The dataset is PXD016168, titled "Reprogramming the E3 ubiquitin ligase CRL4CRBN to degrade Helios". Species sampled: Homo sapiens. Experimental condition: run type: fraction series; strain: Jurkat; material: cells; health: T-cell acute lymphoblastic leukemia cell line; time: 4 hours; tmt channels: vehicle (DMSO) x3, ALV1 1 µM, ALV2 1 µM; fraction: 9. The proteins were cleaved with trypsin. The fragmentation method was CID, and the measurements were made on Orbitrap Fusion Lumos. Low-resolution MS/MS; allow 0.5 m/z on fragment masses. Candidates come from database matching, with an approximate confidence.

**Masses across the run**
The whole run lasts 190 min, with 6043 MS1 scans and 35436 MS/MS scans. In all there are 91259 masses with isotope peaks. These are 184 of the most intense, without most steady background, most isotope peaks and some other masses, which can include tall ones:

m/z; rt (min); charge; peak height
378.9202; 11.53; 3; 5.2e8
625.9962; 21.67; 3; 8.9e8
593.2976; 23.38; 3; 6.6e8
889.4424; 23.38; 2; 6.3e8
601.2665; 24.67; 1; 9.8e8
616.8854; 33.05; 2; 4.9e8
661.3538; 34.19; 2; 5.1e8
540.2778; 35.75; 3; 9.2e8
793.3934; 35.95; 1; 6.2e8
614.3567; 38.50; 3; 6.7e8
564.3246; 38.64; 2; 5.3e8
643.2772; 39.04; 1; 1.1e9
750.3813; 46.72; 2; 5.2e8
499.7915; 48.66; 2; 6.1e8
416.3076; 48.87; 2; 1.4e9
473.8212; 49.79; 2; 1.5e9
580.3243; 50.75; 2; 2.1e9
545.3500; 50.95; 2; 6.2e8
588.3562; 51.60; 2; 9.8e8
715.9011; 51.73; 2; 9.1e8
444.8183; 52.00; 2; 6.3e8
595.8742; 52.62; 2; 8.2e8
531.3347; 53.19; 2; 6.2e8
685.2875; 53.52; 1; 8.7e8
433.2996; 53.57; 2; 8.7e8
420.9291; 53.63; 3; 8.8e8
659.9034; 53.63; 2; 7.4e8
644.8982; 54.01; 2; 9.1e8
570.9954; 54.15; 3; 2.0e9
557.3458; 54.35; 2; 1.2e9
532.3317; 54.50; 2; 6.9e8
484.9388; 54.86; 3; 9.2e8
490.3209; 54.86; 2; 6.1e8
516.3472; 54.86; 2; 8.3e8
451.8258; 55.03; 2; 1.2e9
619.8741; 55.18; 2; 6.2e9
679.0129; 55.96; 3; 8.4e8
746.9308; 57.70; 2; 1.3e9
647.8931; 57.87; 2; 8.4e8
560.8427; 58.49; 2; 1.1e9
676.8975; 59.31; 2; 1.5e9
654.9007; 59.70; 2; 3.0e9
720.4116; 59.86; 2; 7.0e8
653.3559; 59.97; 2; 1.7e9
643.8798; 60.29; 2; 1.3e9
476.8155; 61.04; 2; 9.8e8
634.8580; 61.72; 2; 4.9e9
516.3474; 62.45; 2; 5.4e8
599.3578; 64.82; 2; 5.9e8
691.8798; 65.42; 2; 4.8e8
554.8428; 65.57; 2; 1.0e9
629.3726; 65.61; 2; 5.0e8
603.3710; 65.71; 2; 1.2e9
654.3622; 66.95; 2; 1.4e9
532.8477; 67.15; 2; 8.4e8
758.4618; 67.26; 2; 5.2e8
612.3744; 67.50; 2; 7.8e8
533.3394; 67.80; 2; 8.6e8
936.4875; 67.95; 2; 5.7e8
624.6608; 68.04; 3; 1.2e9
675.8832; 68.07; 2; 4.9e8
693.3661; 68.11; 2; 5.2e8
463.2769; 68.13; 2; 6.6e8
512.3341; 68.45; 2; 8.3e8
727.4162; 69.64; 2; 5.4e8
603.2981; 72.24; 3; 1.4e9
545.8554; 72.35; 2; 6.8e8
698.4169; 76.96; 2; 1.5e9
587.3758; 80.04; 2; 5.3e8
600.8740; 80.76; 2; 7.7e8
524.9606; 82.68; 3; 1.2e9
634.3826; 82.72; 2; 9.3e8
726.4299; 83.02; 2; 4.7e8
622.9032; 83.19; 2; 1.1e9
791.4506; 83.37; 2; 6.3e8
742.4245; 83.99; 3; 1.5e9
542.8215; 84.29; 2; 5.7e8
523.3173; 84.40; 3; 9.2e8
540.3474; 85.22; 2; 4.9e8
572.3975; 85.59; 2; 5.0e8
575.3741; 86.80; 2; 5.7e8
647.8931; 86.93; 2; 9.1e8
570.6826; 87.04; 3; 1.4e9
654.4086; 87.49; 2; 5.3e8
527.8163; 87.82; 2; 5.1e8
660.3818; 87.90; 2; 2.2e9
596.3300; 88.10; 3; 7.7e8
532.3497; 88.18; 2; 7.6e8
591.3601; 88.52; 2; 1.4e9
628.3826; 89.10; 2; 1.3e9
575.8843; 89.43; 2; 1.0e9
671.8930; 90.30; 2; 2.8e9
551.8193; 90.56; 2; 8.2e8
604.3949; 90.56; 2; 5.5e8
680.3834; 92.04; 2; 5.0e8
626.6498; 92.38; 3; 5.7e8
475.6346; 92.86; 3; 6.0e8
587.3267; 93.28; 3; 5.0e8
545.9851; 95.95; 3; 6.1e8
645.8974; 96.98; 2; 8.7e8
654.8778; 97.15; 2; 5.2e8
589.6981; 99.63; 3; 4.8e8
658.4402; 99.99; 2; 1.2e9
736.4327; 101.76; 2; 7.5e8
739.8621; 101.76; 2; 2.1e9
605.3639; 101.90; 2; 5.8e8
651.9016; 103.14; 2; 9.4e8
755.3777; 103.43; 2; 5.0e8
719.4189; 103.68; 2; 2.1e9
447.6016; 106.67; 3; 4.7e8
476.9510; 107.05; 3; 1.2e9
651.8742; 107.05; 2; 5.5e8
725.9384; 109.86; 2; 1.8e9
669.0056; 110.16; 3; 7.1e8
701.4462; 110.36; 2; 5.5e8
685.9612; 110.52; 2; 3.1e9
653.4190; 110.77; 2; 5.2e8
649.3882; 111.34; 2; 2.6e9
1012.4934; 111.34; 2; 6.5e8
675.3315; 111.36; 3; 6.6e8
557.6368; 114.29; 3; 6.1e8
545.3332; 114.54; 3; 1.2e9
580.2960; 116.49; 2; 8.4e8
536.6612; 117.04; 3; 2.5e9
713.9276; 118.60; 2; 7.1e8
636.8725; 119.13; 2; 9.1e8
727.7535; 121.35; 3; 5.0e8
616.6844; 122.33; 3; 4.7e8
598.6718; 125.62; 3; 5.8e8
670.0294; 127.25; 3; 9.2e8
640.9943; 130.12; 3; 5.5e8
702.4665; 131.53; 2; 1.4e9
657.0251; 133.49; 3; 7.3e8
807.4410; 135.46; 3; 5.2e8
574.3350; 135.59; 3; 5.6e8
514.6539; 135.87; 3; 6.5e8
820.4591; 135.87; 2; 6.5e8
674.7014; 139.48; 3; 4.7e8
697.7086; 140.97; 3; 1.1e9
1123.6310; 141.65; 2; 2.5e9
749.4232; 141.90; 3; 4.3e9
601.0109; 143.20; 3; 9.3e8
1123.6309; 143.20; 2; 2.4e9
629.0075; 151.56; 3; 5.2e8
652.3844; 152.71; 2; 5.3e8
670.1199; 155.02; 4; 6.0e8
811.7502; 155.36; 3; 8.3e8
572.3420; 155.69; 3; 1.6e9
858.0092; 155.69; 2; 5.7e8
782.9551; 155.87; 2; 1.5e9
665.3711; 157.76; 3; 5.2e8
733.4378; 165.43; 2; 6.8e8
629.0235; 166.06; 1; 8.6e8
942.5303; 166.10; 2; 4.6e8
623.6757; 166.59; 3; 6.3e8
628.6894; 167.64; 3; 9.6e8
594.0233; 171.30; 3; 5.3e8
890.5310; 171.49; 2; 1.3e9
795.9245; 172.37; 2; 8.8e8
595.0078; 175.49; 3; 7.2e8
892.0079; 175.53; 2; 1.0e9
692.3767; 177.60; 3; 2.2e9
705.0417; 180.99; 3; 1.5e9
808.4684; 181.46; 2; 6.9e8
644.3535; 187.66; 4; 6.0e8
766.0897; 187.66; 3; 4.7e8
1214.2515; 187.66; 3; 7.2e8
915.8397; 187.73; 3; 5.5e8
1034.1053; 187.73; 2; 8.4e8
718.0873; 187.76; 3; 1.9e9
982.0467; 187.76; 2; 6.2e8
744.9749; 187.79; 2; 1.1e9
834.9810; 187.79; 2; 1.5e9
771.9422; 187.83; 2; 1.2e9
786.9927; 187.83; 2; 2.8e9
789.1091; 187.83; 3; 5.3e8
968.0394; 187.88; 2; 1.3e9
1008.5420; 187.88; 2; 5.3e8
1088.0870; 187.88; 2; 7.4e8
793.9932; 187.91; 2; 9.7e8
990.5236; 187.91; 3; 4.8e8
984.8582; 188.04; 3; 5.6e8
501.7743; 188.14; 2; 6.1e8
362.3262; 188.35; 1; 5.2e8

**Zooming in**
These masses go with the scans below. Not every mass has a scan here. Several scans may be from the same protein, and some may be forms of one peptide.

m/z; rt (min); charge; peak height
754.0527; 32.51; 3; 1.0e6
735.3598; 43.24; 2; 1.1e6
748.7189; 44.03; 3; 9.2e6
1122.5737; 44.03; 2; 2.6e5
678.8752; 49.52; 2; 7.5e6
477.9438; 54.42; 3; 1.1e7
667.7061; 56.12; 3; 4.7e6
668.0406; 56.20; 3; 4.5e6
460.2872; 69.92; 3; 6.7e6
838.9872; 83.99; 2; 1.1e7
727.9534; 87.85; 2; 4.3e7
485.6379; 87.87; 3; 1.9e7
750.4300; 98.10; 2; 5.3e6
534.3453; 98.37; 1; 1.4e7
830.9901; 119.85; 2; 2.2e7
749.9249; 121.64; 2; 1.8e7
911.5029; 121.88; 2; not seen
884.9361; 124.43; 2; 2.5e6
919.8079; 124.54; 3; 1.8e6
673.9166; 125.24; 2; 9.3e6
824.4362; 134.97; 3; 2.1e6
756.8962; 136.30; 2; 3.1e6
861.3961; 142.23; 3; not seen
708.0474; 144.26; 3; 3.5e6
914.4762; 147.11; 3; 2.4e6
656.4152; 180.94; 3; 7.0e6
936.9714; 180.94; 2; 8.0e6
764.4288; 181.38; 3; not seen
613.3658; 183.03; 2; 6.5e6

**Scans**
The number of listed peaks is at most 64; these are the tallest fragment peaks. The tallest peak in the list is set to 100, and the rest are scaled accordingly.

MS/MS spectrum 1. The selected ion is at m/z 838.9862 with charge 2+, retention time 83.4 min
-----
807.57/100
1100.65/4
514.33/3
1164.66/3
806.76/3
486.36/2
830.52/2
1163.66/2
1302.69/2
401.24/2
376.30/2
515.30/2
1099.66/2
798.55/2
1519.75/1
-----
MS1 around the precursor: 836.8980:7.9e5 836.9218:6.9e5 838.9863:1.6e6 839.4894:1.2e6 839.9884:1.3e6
Peak annotations:
ion	m/z
y1 +K(tmt)	376.30
b3 +(tmt)-GGG	401.24
b4 +L	514.33
a4	486.36
b4 iso1	515.30
Best hit: (tmt)-GGGLPM(ox)TTEVLK(tmt)
Certainty: 90%

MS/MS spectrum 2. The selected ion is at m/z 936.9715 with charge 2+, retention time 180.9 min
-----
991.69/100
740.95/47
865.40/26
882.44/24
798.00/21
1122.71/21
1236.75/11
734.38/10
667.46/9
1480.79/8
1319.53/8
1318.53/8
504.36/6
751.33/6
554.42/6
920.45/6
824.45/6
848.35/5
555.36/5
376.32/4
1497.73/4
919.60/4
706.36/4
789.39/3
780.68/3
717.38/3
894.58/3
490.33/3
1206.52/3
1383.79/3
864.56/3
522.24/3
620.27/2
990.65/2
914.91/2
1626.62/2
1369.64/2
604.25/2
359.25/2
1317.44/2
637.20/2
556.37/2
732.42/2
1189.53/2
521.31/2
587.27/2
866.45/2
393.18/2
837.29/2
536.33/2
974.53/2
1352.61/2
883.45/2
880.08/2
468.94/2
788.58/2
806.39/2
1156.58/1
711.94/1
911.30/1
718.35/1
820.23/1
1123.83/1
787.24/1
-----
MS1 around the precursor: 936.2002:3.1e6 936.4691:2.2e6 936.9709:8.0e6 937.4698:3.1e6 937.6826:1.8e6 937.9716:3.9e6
Peak annotations:
ion	m/z
y1 +K(tmt)	376.32
y2 +Q	504.36
y3 +Y	667.46
y4 +L	780.68
y5 +N	894.58
y6 +P	991.69
y7 +M	1122.71
y8 +N	1236.75
y9 +F	1383.79
y10 +P	1480.79
y10++	740.95
y11++ +N	798.00
b3 +FMN	393.18
b4 +P	490.33
b5 +F	637.20
b6 +N	751.33
b7 +M	882.44
b10 +PNL	1206.52
b11 +Y	1369.64
b12 +Q	1497.73
y1-NH3	359.25
b5-NH3	620.27
b6-NH3	734.38
b7-H2O	864.56
b7-NH3	865.40
b10-NH3	1189.53
b11-NH3	1352.61
b7-NH3 iso1	866.45
b7 iso1	883.45
y7 iso1	1123.83
Best hit: FMNPFNMPNLYQK(tmt)
Certainty: 99%

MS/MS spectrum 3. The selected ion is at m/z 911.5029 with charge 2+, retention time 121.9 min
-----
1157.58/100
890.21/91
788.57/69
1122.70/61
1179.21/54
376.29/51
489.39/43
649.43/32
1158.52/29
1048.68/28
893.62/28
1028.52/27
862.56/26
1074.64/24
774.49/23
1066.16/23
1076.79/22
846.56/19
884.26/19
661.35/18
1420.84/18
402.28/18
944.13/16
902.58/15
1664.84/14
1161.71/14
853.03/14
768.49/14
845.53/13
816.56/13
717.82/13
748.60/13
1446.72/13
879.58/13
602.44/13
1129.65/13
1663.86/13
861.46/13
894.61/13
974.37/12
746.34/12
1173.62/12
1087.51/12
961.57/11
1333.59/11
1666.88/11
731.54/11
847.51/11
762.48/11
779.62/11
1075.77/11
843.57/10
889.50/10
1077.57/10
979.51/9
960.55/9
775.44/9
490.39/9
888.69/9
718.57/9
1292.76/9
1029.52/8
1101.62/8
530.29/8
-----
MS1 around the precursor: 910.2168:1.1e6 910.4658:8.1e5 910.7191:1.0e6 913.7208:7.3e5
Peak annotations:
ion	m/z
y1 +K(tmt)	376.29
y2 +I	489.39
y3 +C(cam)	649.43
y4 +V	748.60
y5 +N	862.56
y6 +V	961.57
y7 +S	1048.68
y8 +I	1161.71
y9 +M	1292.76
y10 +Q	1420.84
y11++ +D	768.49
b2 +(tmt)-GD	402.28
b3 +Q	530.29
b4 +M	661.35
b5 +I	774.49
b6 +S	861.46
b7 +V	960.55
b8 +N	1074.64
b9 +V	1173.62
b10 +C(cam)	1333.59
b11 +I	1446.72
y4-NH3	731.54
y5-NH3	845.53
b6-H2O	843.57
parent-H2O++	902.58
y2 iso1	490.39
b5 iso1	775.44
b8 iso1	1075.77
Best hit: (tmt)-GDQMISVNVC(cam)IK(tmt)
Certainty: 99%

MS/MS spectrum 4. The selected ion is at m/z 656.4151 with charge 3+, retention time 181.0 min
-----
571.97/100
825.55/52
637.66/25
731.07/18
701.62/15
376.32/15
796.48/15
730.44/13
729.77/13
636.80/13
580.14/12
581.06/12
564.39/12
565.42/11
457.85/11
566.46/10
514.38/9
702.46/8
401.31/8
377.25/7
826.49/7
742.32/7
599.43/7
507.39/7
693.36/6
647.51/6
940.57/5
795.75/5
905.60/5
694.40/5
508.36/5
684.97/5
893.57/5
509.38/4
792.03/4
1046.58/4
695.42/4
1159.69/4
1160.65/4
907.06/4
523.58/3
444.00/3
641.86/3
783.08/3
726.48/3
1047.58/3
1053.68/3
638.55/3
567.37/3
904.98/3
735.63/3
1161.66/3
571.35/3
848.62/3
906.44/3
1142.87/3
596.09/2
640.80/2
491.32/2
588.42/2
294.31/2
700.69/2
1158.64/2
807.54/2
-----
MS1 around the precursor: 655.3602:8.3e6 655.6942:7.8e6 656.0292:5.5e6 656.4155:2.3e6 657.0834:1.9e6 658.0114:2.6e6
Peak annotations:
ion	m/z
y5	599.43
y7 +PE	825.55
y8 +D	940.57
y9 +I	1053.68
b2 +(tmt)-K(tmt)L	700.69
b4++ +TL	457.85
b5++ +I	514.38
b6 +D	1142.87
b6++	571.97
b8++ +PE	684.97
b9++ +T	735.63
b10++ +L	792.03
b11++ +L	848.62
y7 iso1	826.49
Best hit: (tmt)-K(tmt)LTLIDPETLLPR
Certainty: 99%

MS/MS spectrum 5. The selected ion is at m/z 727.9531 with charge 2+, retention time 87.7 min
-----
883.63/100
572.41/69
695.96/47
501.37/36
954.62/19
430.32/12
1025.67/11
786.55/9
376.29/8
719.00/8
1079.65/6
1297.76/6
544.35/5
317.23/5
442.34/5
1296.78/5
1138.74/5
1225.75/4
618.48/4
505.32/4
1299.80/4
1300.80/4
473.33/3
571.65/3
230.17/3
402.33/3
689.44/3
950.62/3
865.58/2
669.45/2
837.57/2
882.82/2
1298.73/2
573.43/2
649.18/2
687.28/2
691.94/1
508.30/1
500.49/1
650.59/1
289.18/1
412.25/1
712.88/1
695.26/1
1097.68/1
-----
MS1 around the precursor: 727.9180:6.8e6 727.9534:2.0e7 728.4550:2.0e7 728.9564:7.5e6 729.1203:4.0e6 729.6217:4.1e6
Peak annotations:
ion	m/z
y1 +K(tmt)	376.29
y2 +E	505.32
y3 +L	618.48
y4 +A	689.44
y5 +P	786.55
y6 +P	883.63
y6++	442.34
y7 +A	954.62
y8 +A	1025.67
y9 +L	1138.74
b1 +(tmt)-S	317.23
b2 +L	430.32
b3 +A	501.37
b4 +A	572.41
b5 +P	669.45
b7 +PA	837.57
b8 +L	950.62
b9 +E	1079.65
y6-H2O	865.58
a2	402.33
a3	473.33
a4	544.35
parent-H2O++	719.00
b4 iso1	573.43
Best hit: (tmt)-SLAAPPALEK(tmt)
Certainty: 99%

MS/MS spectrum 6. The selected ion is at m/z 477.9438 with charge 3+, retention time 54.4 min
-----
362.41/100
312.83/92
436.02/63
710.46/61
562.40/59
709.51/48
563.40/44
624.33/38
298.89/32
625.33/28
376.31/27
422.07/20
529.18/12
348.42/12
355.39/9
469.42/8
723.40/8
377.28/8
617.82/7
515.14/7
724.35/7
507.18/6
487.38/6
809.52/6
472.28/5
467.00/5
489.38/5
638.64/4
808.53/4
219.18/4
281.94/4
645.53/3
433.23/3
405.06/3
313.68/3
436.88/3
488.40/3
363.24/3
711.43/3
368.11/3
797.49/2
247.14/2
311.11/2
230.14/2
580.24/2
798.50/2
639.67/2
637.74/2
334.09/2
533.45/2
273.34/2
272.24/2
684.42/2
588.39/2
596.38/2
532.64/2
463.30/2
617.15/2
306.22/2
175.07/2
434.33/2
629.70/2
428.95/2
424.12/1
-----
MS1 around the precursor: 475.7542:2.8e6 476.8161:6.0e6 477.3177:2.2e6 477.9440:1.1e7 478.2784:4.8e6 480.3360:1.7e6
Peak annotations:
ion	m/z
y1 +K(tmt)	376.31
y2 +W	562.40
y3 +F	709.51
y3++	355.39
y4 +V	808.53
b2 +(tmt)-QE	487.38
b3 +H	624.33
b3++	312.83
b4 +V	723.40
b4++	362.41
b5++ +F	436.02
b2-H2O	469.42
y1 iso1	377.28
Best hit: (tmt)-QEHVFWK(tmt)
Certainty: 99%

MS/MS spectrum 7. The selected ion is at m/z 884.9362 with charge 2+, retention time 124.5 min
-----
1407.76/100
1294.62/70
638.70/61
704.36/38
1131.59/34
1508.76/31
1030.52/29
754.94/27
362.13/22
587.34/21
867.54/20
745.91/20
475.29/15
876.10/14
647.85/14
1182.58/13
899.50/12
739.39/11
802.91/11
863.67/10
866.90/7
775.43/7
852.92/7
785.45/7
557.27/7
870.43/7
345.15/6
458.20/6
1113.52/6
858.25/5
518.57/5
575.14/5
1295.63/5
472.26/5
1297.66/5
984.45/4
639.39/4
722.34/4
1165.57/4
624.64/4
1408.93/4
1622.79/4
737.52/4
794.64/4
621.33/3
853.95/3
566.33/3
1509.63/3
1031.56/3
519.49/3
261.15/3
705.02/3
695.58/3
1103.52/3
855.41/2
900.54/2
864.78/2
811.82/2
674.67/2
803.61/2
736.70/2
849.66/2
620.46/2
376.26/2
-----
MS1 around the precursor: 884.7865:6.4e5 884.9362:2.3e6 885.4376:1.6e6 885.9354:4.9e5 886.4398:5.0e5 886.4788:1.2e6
Peak annotations:
ion	m/z
y2 +NQ	261.15
y3 +T	362.13
y4 +I	475.29
y6 +TY	739.39
y7 +M	870.43
y8 +N	984.45
y10 +PT	1182.58
y11 +D	1297.66
b2 +(tmt)-EL	472.26
b3 +D	587.34
b5 +PT	785.45
b6 +N	899.50
b7 +M	1030.52
b8 +T	1131.59
b9 +Y	1294.62
b10 +I	1407.76
b11 +T	1508.76
b12 +N	1622.79
y3-NH3	345.15
y4-NH3	458.20
y5-NH3	621.33
y6-NH3	722.34
y10-NH3	1165.57
b8-H2O	1113.52
parent-H2O++	876.10
b6 iso1	900.54
b7 iso1	1031.56
b9 iso1	1295.63
b10 iso1	1408.93
b11 iso1	1509.63
Best hit: (tmt)-ELDPTNMTYITNQ
Certainty: 99%

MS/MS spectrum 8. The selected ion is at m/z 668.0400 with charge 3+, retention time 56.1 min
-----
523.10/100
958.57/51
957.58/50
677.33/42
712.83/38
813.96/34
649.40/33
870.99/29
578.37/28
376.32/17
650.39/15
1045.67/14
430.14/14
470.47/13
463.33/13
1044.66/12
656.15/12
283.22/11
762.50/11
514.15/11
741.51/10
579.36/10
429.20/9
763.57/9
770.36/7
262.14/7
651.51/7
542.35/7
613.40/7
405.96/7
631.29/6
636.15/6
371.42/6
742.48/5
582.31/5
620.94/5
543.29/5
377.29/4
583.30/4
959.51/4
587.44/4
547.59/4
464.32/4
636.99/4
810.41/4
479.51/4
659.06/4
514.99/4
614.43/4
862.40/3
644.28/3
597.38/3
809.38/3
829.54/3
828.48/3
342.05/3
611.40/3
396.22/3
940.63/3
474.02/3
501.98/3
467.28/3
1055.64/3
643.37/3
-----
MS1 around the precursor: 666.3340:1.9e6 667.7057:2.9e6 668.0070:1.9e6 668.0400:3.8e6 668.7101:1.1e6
Peak annotations:
ion	m/z
y1 +K(tmt)	376.32
y2 +S	463.33
y3 +D	578.37
y4 +A	649.40
y5 +L	762.50
y8 +PGQ	1044.66
y8++	523.10
y9++ +E	587.44
b2 +(tmt)-QA	429.20
b3 +L	542.35
b4 +A	613.40
b5 +Q	741.51
b6 +S	828.48
b7 +E	957.58
b11++	677.33
b12++ +A	712.83
b7-H2O++	470.47
y1 iso1	377.29
y2 iso1	464.32
y3 iso1	579.36
b4 iso1	614.43
y4 iso1	650.39
b5 iso1	742.48
Best hit: (tmt)-QALAQSEPGQLADSK(tmt) with an M+1 precursor
Certainty: 65%
Lower-ranked matches: (tmt)-QALAQSEPGQ(deam)LADSK(tmt) [15%]; (tmt)-Q(deam)ALAQSEPGQLADSK(tmt) [10%]; (tmt)-QALAQ(deam)SEPGQLADSK(tmt) [5%]
Either deamidation, or the instrument picked a heavier isotope.

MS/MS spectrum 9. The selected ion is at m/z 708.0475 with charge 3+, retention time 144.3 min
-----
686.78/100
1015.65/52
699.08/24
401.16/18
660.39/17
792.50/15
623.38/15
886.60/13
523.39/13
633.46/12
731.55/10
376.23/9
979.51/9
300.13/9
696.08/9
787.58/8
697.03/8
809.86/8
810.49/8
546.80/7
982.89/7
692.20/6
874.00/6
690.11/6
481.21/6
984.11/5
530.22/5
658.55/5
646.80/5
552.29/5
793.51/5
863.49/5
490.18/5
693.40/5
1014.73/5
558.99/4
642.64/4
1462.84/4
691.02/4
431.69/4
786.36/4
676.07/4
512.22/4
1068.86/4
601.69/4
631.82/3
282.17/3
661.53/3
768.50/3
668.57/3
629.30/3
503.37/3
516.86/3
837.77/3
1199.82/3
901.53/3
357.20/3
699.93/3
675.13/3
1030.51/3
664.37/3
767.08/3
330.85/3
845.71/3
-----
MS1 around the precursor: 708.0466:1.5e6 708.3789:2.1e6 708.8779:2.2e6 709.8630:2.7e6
Peak annotations:
ion	m/z
y1 +K(tmt)	376.23
y2 +F	523.39
y3 +H	660.39
y3++	330.85
y4 +A	731.55
y6 +AV	901.53
y7 +E	1030.51
b4	664.37
b7 +ESV	979.51
b8++ +I	546.80
b12	1462.84
y3 iso1	661.53
Best hit: (tmt)-ETGM(ox)ESVIEAVAHFK(tmt)
Certainty: 90%

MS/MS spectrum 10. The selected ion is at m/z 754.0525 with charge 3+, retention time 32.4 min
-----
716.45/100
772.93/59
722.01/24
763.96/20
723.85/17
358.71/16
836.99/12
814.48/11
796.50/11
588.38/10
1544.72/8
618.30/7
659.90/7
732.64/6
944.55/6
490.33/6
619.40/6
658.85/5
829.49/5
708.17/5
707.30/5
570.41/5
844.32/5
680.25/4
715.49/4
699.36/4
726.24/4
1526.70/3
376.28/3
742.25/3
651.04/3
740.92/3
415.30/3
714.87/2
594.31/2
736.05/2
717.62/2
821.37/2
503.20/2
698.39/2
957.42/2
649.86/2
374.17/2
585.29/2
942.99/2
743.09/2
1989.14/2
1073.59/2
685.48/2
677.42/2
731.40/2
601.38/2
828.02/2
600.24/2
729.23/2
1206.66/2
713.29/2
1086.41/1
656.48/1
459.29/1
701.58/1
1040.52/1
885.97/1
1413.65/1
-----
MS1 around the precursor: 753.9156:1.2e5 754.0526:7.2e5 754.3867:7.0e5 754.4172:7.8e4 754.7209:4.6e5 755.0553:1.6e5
Peak annotations:
ion	m/z
y1 +K(tmt)	376.28
y2 +N	490.33
y4 +PE	716.45
y4++	358.71
y5 +L	829.49
y5++	415.30
y6 +D	944.55
y7 +E	1073.59
y10++ +PM(ox)E	723.85
y12++ +PE	836.99
b3 +ETK(tmt)	588.38
b4 +P	685.48
b5 +E	814.48
b8++ +PM(ox)E	594.31
b9++ +E	658.85
b11 +DL	1544.72
b11++	772.93
b12++ +P	821.37
b14++ +EN	942.99
y4-H2O	698.39
y4-NH3	699.36
y10-H2O++	714.87
b3-H2O	570.41
b5-H2O	796.50
b8-H2O++	585.29
b9-H2O++	649.86
b10-H2O++	707.30
b11-H2O	1526.70
b11-H2O++	763.96
y4 iso1	717.62
Best hit: ETK(tmt)PEPM(ox)EEDLPENK(tmt)
Certainty: 99%

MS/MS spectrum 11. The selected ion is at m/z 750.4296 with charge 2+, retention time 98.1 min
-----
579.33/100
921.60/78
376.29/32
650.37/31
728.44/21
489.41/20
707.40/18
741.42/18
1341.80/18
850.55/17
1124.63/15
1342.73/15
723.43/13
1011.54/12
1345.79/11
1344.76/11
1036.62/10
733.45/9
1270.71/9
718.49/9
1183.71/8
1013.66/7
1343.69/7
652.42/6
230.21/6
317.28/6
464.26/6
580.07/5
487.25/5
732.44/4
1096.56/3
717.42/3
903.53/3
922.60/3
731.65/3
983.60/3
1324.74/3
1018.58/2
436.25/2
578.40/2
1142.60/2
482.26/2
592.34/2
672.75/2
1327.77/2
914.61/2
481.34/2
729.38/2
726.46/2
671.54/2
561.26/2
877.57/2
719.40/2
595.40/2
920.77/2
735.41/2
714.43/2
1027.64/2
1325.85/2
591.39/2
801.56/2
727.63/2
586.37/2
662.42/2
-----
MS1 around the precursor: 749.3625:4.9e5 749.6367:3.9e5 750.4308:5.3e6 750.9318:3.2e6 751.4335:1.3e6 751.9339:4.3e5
Peak annotations:
ion	m/z
y1 +K(tmt)	376.29
y2 +I	489.41
y3 +Y	652.42
y5 +TP	850.55
y6 +A	921.60
y7 +D	1036.62
y8 +F	1183.71
y8++	592.34
b1 +(tmt)-S	317.28
b2 +F	464.26
b3 +D	579.33
b4 +A	650.37
b7 +TPY	1011.54
b8 +I	1124.63
y4-NH3	732.44
y6-H2O	903.53
y7-H2O	1018.58
b3-H2O	561.26
b5-H2O	733.45
a2	436.25
a5	723.43
a7	983.60
a8	1096.56
parent-H2O++	741.42
y6 iso1	922.60
Best hit: (tmt)-SFDATPYIK(tmt)
Certainty: 99%

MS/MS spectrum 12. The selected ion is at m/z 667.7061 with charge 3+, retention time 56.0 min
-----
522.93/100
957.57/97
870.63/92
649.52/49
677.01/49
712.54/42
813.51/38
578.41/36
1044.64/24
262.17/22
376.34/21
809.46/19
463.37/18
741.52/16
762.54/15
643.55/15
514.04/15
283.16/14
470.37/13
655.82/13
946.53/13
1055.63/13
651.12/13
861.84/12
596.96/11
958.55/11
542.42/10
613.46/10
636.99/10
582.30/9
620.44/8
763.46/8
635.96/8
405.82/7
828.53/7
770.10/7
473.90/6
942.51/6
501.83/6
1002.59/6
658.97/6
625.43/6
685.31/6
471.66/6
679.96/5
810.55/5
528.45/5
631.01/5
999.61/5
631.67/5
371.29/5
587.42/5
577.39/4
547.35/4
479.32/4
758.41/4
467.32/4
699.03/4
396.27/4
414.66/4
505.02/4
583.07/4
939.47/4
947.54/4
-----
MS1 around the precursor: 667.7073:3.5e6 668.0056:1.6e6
Peak annotations:
ion	m/z
y1 +K(tmt)	376.34
y2 +S	463.37
y3 +D	578.41
y4 +A	649.52
y5 +L	762.54
y8 +PGQ	1044.64
y8++	522.93
y9++ +E	587.42
y10++ +S	631.01
b3 +(tmt)-QAL	542.42
b4 +A	613.46
b5 +Q	741.52
b6 +S	828.53
b7 +E	957.57
b7++	479.32
b10++ +PGQ	620.44
b11++ +L	677.01
b12++ +A	712.54
b13++ +D	770.10
b14++ +S	813.51
y8-H2O++	514.04
b7-H2O++	470.37
b9-H2O++	547.35
y5 iso1	763.46
b7 iso1	958.55
Best hit: (tmt)-QALAQSEPGQLADSK(tmt)
Certainty: 99%

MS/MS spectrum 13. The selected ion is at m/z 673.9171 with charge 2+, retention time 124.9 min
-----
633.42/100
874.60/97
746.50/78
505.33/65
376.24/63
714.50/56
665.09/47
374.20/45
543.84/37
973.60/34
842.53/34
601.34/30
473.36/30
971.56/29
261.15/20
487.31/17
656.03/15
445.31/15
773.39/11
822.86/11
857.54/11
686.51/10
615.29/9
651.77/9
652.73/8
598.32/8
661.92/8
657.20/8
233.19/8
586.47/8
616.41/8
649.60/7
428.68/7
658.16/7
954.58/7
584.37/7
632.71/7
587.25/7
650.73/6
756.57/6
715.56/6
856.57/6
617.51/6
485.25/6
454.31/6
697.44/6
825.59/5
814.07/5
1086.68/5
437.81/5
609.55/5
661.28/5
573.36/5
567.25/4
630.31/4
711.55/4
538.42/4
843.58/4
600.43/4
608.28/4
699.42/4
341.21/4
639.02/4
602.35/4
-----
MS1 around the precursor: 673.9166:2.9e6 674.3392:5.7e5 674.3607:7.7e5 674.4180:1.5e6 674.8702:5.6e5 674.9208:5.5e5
Peak annotations:
ion	m/z
y1 +K(tmt)	376.24
y2 +E	505.33
y3 +Q	633.42
y4 +L	746.50
y5 +Q	874.60
y5++	437.81
y6 +V	973.60
y7 +L	1086.68
y7++	543.84
b2 +LF	261.15
b3 +L	374.20
b4 +V	473.36
b5 +Q	601.34
b6 +L	714.50
b7 +Q	842.53
b8 +E	971.56
y3-H2O	615.29
y5-H2O	856.57
y5-NH3	857.54
b5-NH3	584.37
b6-NH3	697.44
b7-NH3	825.59
b8-NH3	954.58
a2	233.19
a4	445.31
a5	573.36
a6	686.51
y2-H2O or y6++	487.31
parent-H2O++	665.09
b5 iso1	602.35
b6 iso1	715.56
b7 iso1	843.58
Best hit: LFLVQLQEK(tmt)
Certainty: 99%

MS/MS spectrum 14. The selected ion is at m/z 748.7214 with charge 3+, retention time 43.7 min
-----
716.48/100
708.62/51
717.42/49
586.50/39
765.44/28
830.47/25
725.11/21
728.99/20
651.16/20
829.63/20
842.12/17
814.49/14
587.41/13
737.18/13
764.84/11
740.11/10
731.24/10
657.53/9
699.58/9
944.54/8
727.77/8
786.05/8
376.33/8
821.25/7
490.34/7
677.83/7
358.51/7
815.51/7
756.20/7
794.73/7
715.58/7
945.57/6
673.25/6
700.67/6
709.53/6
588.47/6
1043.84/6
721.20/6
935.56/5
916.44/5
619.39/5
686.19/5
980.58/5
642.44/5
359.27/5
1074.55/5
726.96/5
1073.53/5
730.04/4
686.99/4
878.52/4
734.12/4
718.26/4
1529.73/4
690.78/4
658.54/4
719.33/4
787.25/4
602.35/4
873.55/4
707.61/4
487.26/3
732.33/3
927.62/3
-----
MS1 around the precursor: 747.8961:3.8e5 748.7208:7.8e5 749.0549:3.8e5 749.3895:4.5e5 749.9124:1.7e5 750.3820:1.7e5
Compared with scan 10, this peptide measures about 15.99 Da lighter. The peaks in common include scan 10's b5, y1, y2, y4, y5, y6 and y7. Moved by the same mass, divided by the ion's charge: scan 10's b8++ to 586.50, b9++ to 651.16, b11++ to 764.84.
Peak annotations:
ion	m/z
y1 +K(tmt)	376.33
y2 +N	490.34
y3 +E	619.39
y4 +P	716.48
y5 +L	829.63
y6 +D	944.54
y7 +E	1073.53
b5	814.49
b8++ +PME	586.50
b9++ +E	651.16
b10++ +D	708.62
b11++ +L	764.84
y6-NH3	927.62
b10-H2O++	699.58
a4	657.53
y4 iso1	717.42
b5 iso1	815.51
y6 iso1	945.57
Best hit: ETK(tmt)PEPMEEDLPENK(tmt)
Certainty: 98%

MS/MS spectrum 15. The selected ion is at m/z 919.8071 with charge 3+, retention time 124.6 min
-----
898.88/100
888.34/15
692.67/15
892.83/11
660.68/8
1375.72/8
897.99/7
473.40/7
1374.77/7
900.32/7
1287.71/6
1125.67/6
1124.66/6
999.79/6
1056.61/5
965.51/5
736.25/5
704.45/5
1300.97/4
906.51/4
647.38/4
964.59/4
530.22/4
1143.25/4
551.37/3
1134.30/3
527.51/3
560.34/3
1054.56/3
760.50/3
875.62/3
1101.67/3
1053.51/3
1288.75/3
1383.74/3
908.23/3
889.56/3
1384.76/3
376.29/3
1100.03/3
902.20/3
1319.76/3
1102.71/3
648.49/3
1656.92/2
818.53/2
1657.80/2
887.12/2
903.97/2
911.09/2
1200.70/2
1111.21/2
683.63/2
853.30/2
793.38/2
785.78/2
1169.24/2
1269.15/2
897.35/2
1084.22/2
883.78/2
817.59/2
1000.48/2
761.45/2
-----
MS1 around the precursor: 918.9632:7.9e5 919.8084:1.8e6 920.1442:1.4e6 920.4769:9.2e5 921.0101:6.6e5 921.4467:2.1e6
Peak annotations:
ion	m/z
y1 +K(tmt)	376.29
y2 +P	473.40
y3 +S	560.34
y4 +S	647.38
y5 +L	760.50
y7 +GM(ox)	964.59
y8 +H	1101.67
y8++	551.37
y12	1383.74
y12++	692.67
y22++	1200.70
b7	906.51
b8 +F	1053.51
b9 +A	1124.66
b10 +Y	1287.71
b11 +S	1374.77
b15	1656.92
b21++	1143.25
b16-H2O++	888.34
y5 iso1	761.45
b10 iso1	1288.75
y12 iso1	1384.76
b15 iso1	1657.80
Best hit: (tmt)-QSFGGSLFAYSPGGAHGM(ox)LSSPK(tmt)
Certainty: 99%

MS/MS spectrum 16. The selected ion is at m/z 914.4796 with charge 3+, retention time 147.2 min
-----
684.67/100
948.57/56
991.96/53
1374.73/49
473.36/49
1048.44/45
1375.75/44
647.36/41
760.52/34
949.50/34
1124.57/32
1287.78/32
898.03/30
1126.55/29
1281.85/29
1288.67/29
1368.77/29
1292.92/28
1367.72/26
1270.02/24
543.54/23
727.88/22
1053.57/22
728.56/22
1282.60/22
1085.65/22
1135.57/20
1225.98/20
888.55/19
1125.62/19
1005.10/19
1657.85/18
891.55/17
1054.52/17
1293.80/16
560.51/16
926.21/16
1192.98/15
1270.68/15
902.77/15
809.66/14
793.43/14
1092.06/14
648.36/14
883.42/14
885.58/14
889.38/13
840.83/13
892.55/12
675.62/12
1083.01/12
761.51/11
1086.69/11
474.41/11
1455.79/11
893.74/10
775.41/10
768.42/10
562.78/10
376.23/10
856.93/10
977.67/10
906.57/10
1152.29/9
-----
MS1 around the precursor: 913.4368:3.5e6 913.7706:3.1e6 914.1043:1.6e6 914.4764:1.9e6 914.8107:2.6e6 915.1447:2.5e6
Compared with scan 15, this peptide measures about 15.98 Da lighter. The peaks in common include scan 15's b9, b10, b11, y1, y2, y3, y4 and y5. Shifted by that mass, divided by the ion's charge: scan 15's y7 to 948.57, y8 to 1085.65, y8++ to 543.54, y12 to 1367.72, y12++ to 684.67.
Peak annotations:
ion	m/z
y1 +K(tmt)	376.23
y2 +P	473.36
y3 +S	560.51
y4 +S	647.36
y5 +L	760.52
y6 +M	891.55
y7 +G	948.57
y8 +H	1085.65
y8++	543.54
y11 +GGA	1270.68
y12 +P	1367.72
y12++	684.67
y14++ +YS	809.66
y22++	1192.98
b6	793.43
b7 +L	906.57
b8 +F	1053.57
b9 +A	1124.57
b10 +Y	1287.78
b11 +S	1374.73
b17++	926.21
b18++ +M	991.96
b19++ +L	1048.44
b6-H2O	775.41
b7-H2O or b16-H2O++	888.55
b20-NH3++ or b20-H2O++	1083.01
y2 iso1	474.41
y4 iso1	648.36
y5 iso1	761.51
y6 iso1	892.55
y7 iso1	949.50
b8 iso1	1054.52
y8 iso1	1086.69
b9 iso1	1125.62
b10 iso1	1288.67
b11 iso1	1375.75
Best hit: (tmt)-QSFGGSLFAYSPGGAHGMLSSPK(tmt)
Certainty: 99%

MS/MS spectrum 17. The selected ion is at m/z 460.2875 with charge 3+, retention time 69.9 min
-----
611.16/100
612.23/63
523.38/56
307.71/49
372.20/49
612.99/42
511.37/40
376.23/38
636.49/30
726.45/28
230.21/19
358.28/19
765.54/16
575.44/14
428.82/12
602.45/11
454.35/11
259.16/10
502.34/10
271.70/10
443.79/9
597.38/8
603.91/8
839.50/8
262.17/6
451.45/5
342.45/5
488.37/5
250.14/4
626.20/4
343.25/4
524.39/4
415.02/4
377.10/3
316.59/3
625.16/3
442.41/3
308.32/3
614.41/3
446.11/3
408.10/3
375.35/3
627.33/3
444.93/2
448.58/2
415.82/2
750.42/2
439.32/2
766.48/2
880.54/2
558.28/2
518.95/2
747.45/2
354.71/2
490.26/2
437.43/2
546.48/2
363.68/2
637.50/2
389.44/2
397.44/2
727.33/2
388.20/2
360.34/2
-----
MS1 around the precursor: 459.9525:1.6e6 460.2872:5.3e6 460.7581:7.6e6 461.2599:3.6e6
Peak annotations:
ion	m/z
y1 +K(tmt)	376.23
y3 +FL	636.49
y4 +E	765.54
y6++ +DR	518.95
b3 +(tmt)-LDR	614.41
b3++	307.71
b4++ +E	372.20
b6++ +FL	502.34
y1-H2O	358.28
b3-NH3	597.38
b4-NH3	726.45
parent-H2O+++	454.35
y1 iso1	377.10
y3 iso1	637.50
b4-NH3 iso1	727.33
y4 iso1	766.48
Best hit: (tmt)-LDREFLK(tmt)
Certainty: 50%
Lower-ranked matches: (tmt)-LDRELFK(tmt) [40%]
The order of two neighbouring residues is in doubt.

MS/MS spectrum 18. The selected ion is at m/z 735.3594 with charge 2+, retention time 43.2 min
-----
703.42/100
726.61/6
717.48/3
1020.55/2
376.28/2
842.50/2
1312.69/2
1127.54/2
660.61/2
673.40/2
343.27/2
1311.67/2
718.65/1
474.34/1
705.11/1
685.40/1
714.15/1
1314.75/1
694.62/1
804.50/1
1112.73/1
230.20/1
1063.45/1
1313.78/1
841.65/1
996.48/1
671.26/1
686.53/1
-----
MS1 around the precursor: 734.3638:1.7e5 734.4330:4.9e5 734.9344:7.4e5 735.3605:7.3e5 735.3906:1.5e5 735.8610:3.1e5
Peak annotations:
ion	m/z
y9	1127.54
b1 +(tmt)-I	343.27
b2 +M	474.34
b4 +AQ	673.40
b5 +M	804.50
b7 +SE	1020.55
parent-H2O++	726.61
Best hit: (tmt)-IMAQMSEM(ox)QR
Certainty: 90%

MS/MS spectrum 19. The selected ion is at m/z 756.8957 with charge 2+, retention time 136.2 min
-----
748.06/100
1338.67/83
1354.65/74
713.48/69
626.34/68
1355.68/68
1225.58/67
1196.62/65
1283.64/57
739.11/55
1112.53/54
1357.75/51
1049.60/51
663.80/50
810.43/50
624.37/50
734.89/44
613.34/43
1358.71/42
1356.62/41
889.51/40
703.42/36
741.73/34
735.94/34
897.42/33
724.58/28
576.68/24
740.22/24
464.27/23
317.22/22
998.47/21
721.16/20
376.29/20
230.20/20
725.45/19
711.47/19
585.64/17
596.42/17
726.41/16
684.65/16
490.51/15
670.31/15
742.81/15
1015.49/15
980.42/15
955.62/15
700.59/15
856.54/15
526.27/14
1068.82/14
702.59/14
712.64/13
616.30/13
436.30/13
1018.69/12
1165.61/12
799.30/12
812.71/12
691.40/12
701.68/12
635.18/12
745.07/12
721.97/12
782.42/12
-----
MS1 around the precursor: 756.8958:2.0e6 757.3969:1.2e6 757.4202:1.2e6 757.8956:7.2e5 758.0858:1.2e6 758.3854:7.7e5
Peak annotations:
ion	m/z
y5	616.30
y6 +S	703.42
y7 +W	889.51
y8 +C(cam)	1049.60
y9 +F	1196.62
b1 +(tmt)-S	317.22
b2 +F	464.27
b3 +C(cam)	624.37
b4 +W	810.43
b5 +S	897.42
b6 +T	998.47
b7 +N	1112.53
b8 +L	1225.58
b9 +I	1338.67
b6-H2O	980.42
a2	436.30
a3	596.42
a4	782.42
parent-H2O++	748.06
Best hit: (tmt)-SFC(cam)WSTNLIR
Certainty: 99%

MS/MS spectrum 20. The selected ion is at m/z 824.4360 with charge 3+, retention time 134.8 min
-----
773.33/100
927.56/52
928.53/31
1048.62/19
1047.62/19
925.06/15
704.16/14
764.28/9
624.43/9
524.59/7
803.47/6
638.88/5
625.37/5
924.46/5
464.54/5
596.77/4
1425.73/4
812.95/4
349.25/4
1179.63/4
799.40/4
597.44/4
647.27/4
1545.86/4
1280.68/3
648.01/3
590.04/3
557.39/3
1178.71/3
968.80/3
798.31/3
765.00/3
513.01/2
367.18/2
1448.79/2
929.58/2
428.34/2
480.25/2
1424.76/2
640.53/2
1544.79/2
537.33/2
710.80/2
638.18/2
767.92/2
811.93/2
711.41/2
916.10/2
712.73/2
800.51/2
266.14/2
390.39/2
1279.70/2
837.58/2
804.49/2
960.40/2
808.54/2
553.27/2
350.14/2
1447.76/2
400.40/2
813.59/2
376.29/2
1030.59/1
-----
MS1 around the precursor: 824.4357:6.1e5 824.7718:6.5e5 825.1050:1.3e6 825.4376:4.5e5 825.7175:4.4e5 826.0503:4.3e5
Peak annotations:
ion	m/z
y4	537.33
y5 +S	624.43
y9	1047.62
y9++	524.59
y10 +M	1178.71
y10++	590.04
y11 +T	1279.70
y11++	640.53
y13 +PA	1447.76
y14 +P	1544.79
y14++	773.33
b2 +(tmt)-VV	428.34
b3 +E	557.39
b5 +NQ	799.40
b6 +Q	927.56
b11	1424.76
b15++	924.46
b11-H2O++	704.16
y14-H2O++ or y14-NH3++	764.28
y5 iso1	625.37
b5 iso1	800.51
b6 iso1	928.53
Best hit: (tmt)-VVENQQPPATMPLNVSFTNR
Certainty: 99%

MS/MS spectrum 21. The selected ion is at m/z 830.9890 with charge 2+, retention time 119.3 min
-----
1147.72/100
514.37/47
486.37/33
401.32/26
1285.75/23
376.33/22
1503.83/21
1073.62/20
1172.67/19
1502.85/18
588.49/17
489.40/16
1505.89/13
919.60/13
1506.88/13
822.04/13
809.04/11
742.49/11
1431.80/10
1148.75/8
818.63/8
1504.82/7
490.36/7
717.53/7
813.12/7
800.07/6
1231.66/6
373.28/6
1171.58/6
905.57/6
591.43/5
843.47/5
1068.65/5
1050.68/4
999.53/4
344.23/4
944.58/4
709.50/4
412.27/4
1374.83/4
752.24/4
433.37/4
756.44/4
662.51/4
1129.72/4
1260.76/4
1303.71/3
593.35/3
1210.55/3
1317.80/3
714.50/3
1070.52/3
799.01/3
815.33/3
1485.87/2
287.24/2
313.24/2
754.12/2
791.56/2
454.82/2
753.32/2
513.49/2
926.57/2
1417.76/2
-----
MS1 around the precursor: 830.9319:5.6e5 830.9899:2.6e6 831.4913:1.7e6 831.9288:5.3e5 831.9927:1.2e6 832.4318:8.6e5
Relative to scan 1, the neutral mass is about 15.99 Da lighter. Recurring here: scan 1's b3, b4 and y1.
Peak annotations:
ion	m/z
y1 +K(tmt)	376.33
y2 +L	489.40
y3 +V	588.49
y4 +E	717.53
y5 +T	818.63
y6 +T	919.60
y7 +M	1050.68
y8 +P	1147.72
y9 +L	1260.76
y10 +G	1317.80
y11 +G	1374.83
b1 +(tmt)-G	287.24
b2 +G	344.23
b3 +G	401.32
b4 +L	514.37
b6 +PM	742.49
b7 +T	843.47
b8 +T	944.58
b9 +E	1073.62
b10 +V	1172.67
b11 +L	1285.75
y8-H2O	1129.72
b5-H2O	593.35
b8-H2O	926.57
a3	373.28
a4	486.37
a6	714.50
parent-H2O++	822.04
y8 iso1	1148.75
Best hit: (tmt)-GGGLPMTTEVLK(tmt)
Certainty: 99%

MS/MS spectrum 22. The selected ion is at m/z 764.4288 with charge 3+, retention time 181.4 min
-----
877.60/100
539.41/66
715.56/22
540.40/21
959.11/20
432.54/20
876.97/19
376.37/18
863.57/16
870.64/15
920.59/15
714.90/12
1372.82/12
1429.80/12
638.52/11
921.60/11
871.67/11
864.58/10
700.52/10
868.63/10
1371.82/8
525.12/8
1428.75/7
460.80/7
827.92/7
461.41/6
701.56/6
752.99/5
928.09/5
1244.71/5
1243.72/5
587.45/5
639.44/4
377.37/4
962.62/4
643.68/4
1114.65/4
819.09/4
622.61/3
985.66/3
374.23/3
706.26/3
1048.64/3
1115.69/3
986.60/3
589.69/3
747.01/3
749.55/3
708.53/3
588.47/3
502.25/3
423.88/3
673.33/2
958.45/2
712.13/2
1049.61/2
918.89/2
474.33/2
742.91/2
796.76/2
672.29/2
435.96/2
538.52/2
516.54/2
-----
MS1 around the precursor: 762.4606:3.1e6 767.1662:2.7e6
Peak annotations:
ion	m/z
y1 +K(tmt)	376.37
y2 +Y	539.41
y3 +V	638.52
y5 +PQ	863.57
y5++	432.54
y6 +G	920.59
y6++	460.80
y7 +Q	1048.64
b2 +(tmt)-MI	474.33
b3 +L	587.45
b4 +I	700.52
b6 +GI	870.64
b7 +D	985.66
b8 +E	1114.65
b9 +E	1243.72
b10 +Q	1371.82
b11 +G	1428.75
b11++	714.90
b14++ +PQV	876.97
y4-NH3	749.55
y1 iso1	377.37
y2 iso1	540.40
y3 iso1	639.44
y5 iso1	864.58
y7 iso1	1049.61
b8 iso1	1115.69
Best hit: (tmt)-MILIGIDEEQGPQVYK(tmt)
Certainty: 99%

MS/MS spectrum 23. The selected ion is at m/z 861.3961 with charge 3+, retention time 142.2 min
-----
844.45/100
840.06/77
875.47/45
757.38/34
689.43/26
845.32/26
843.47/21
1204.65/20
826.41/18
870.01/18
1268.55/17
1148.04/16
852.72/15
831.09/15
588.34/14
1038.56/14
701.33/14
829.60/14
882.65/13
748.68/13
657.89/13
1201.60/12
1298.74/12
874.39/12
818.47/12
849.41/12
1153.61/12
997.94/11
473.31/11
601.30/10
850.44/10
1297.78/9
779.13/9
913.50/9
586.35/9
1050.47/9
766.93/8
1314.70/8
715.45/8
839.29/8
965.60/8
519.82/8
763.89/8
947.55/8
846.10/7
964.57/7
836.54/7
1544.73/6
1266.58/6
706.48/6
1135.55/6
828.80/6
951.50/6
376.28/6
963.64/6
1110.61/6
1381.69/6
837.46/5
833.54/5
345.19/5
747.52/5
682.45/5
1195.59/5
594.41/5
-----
Peak annotations:
ion	m/z
y4	473.31
y5 +D	588.34
y6 +T	689.43
y7 +E	818.47
y8 +G	875.47
y10 +DY	1153.61
y11 +D	1268.55
y12 +L	1381.69
y15++ +PPY	870.01
b3 +(tmt)-GC(cam)F	594.41
b4 +Y	757.38
b5 +S	844.45
b8 +PPY	1201.60
b8++	601.30
b9 +L	1314.70
b9++	657.89
b10++ +D	715.45
b14++	947.55
b15++ +T	997.94
b18++ +DQG	1148.04
b19++ +L	1204.65
y10-H2O	1135.55
y12-H2O++	682.45
b5-H2O	826.41
b10-H2O++	706.48
b17-H2O++	1110.61
b19-H2O++	1195.59
y16++ or a6	913.50
y9 or b7	1038.56
b5 iso1	845.32
Best hit: (tmt)-GC(cam)FYSPPYLDDYGETDQGLR
Certainty: 99%

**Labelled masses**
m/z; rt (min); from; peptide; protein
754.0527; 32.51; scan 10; ETK(tmt)PEPM(ox)EEDLPENK(tmt); STIP1
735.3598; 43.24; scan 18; (tmt)-IMAQMSEM(ox)QR; UBR2
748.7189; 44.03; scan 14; ETK(tmt)PEPMEEDLPENK(tmt); STIP1
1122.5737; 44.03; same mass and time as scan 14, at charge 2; ETK(tmt)PEPMEEDLPENK(tmt); STIP1
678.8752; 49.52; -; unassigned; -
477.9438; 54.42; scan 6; (tmt)-QEHVFWK(tmt); MCM3AP
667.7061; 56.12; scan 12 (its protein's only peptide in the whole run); (tmt)-QALAQSEPGQLADSK(tmt); ZRANB3 (rests on one peptide)
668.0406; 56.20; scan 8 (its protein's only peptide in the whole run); (tmt)-QALAQSEPGQLADSK(tmt) with an M+1 precursor (uncertain); ZRANB3 (rests on one peptide)
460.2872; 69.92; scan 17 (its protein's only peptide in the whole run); (tmt)-LDREFLK(tmt) (uncertain); NEB, if the peptide is right (rests on one peptide)
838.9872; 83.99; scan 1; (tmt)-GGGLPM(ox)TTEVLK(tmt); PLEKHA2
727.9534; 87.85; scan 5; (tmt)-SLAAPPALEK(tmt); PLEKHA2
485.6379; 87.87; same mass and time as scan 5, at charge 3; (tmt)-SLAAPPALEK(tmt); PLEKHA2
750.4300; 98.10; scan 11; (tmt)-SFDATPYIK(tmt); CAND1
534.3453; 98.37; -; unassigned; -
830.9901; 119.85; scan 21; (tmt)-GGGLPMTTEVLK(tmt); PLEKHA2
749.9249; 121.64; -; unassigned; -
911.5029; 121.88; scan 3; (tmt)-GDQMISVNVC(cam)IK(tmt); MCM3AP
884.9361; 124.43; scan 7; (tmt)-ELDPTNMTYITNQ; STIP1
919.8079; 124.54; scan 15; (tmt)-QSFGGSLFAYSPGGAHGM(ox)LSSPK(tmt); ARID3A
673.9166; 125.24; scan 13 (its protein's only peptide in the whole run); LFLVQLQEK(tmt); NUDT21 (rests on one peptide)
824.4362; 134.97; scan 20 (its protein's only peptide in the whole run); (tmt)-VVENQQPPATMPLNVSFTNR; MYC (rests on one peptide)
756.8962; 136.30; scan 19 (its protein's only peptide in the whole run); (tmt)-SFC(cam)WSTNLIR; ZNF264 (rests on one peptide)
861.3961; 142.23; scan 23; (tmt)-GC(cam)FYSPPYLDDYGETDQGLR; UBR2
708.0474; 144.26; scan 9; (tmt)-ETGM(ox)ESVIEAVAHFK(tmt); UBR2
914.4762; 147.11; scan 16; (tmt)-QSFGGSLFAYSPGGAHGMLSSPK(tmt); ARID3A
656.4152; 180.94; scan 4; (tmt)-K(tmt)LTLIDPETLLPR; CAND1
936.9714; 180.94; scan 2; FMNPFNMPNLYQK(tmt); STIP1
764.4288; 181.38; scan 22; (tmt)-MILIGIDEEQGPQVYK(tmt); PSMA6
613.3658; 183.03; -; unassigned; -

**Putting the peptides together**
- Scans 1, 5 and 21: 2 peptides of Pleckstrin homology domain-containing family A member 2 (PLEKHA2, Q9HB19). These scans cover residues 119-140 of its 425 residues.
- Scans 2, 7, 10 and 14: 3 peptides of Stress-induced-phosphoprotein 1 (STIP1, P31948). These scans cover residues 124-136, 208-222 and 253-265 of its 543 residues.
- Scans 3 and 6: 2 peptides of Germinal-center associated nuclear protein (MCM3AP, O60318). These scans cover residues 1355-1361 and 1419-1430 of its 1980 residues.
- Scans 4 and 11: 2 peptides of Cullin-associated NEDD8-dissociated protein 1 (CAND1, Q86VP6). These scans cover residues 558-566 and 957-969 of its 1230 residues.
- Scans 9, 18 and 23: 3 peptides of E3 ubiquitin-protein ligase UBR2 (UBR2, Q8IWV8). These scans cover residues 807-821, 1045-1054 and 1690-1709 of its 1755 residues.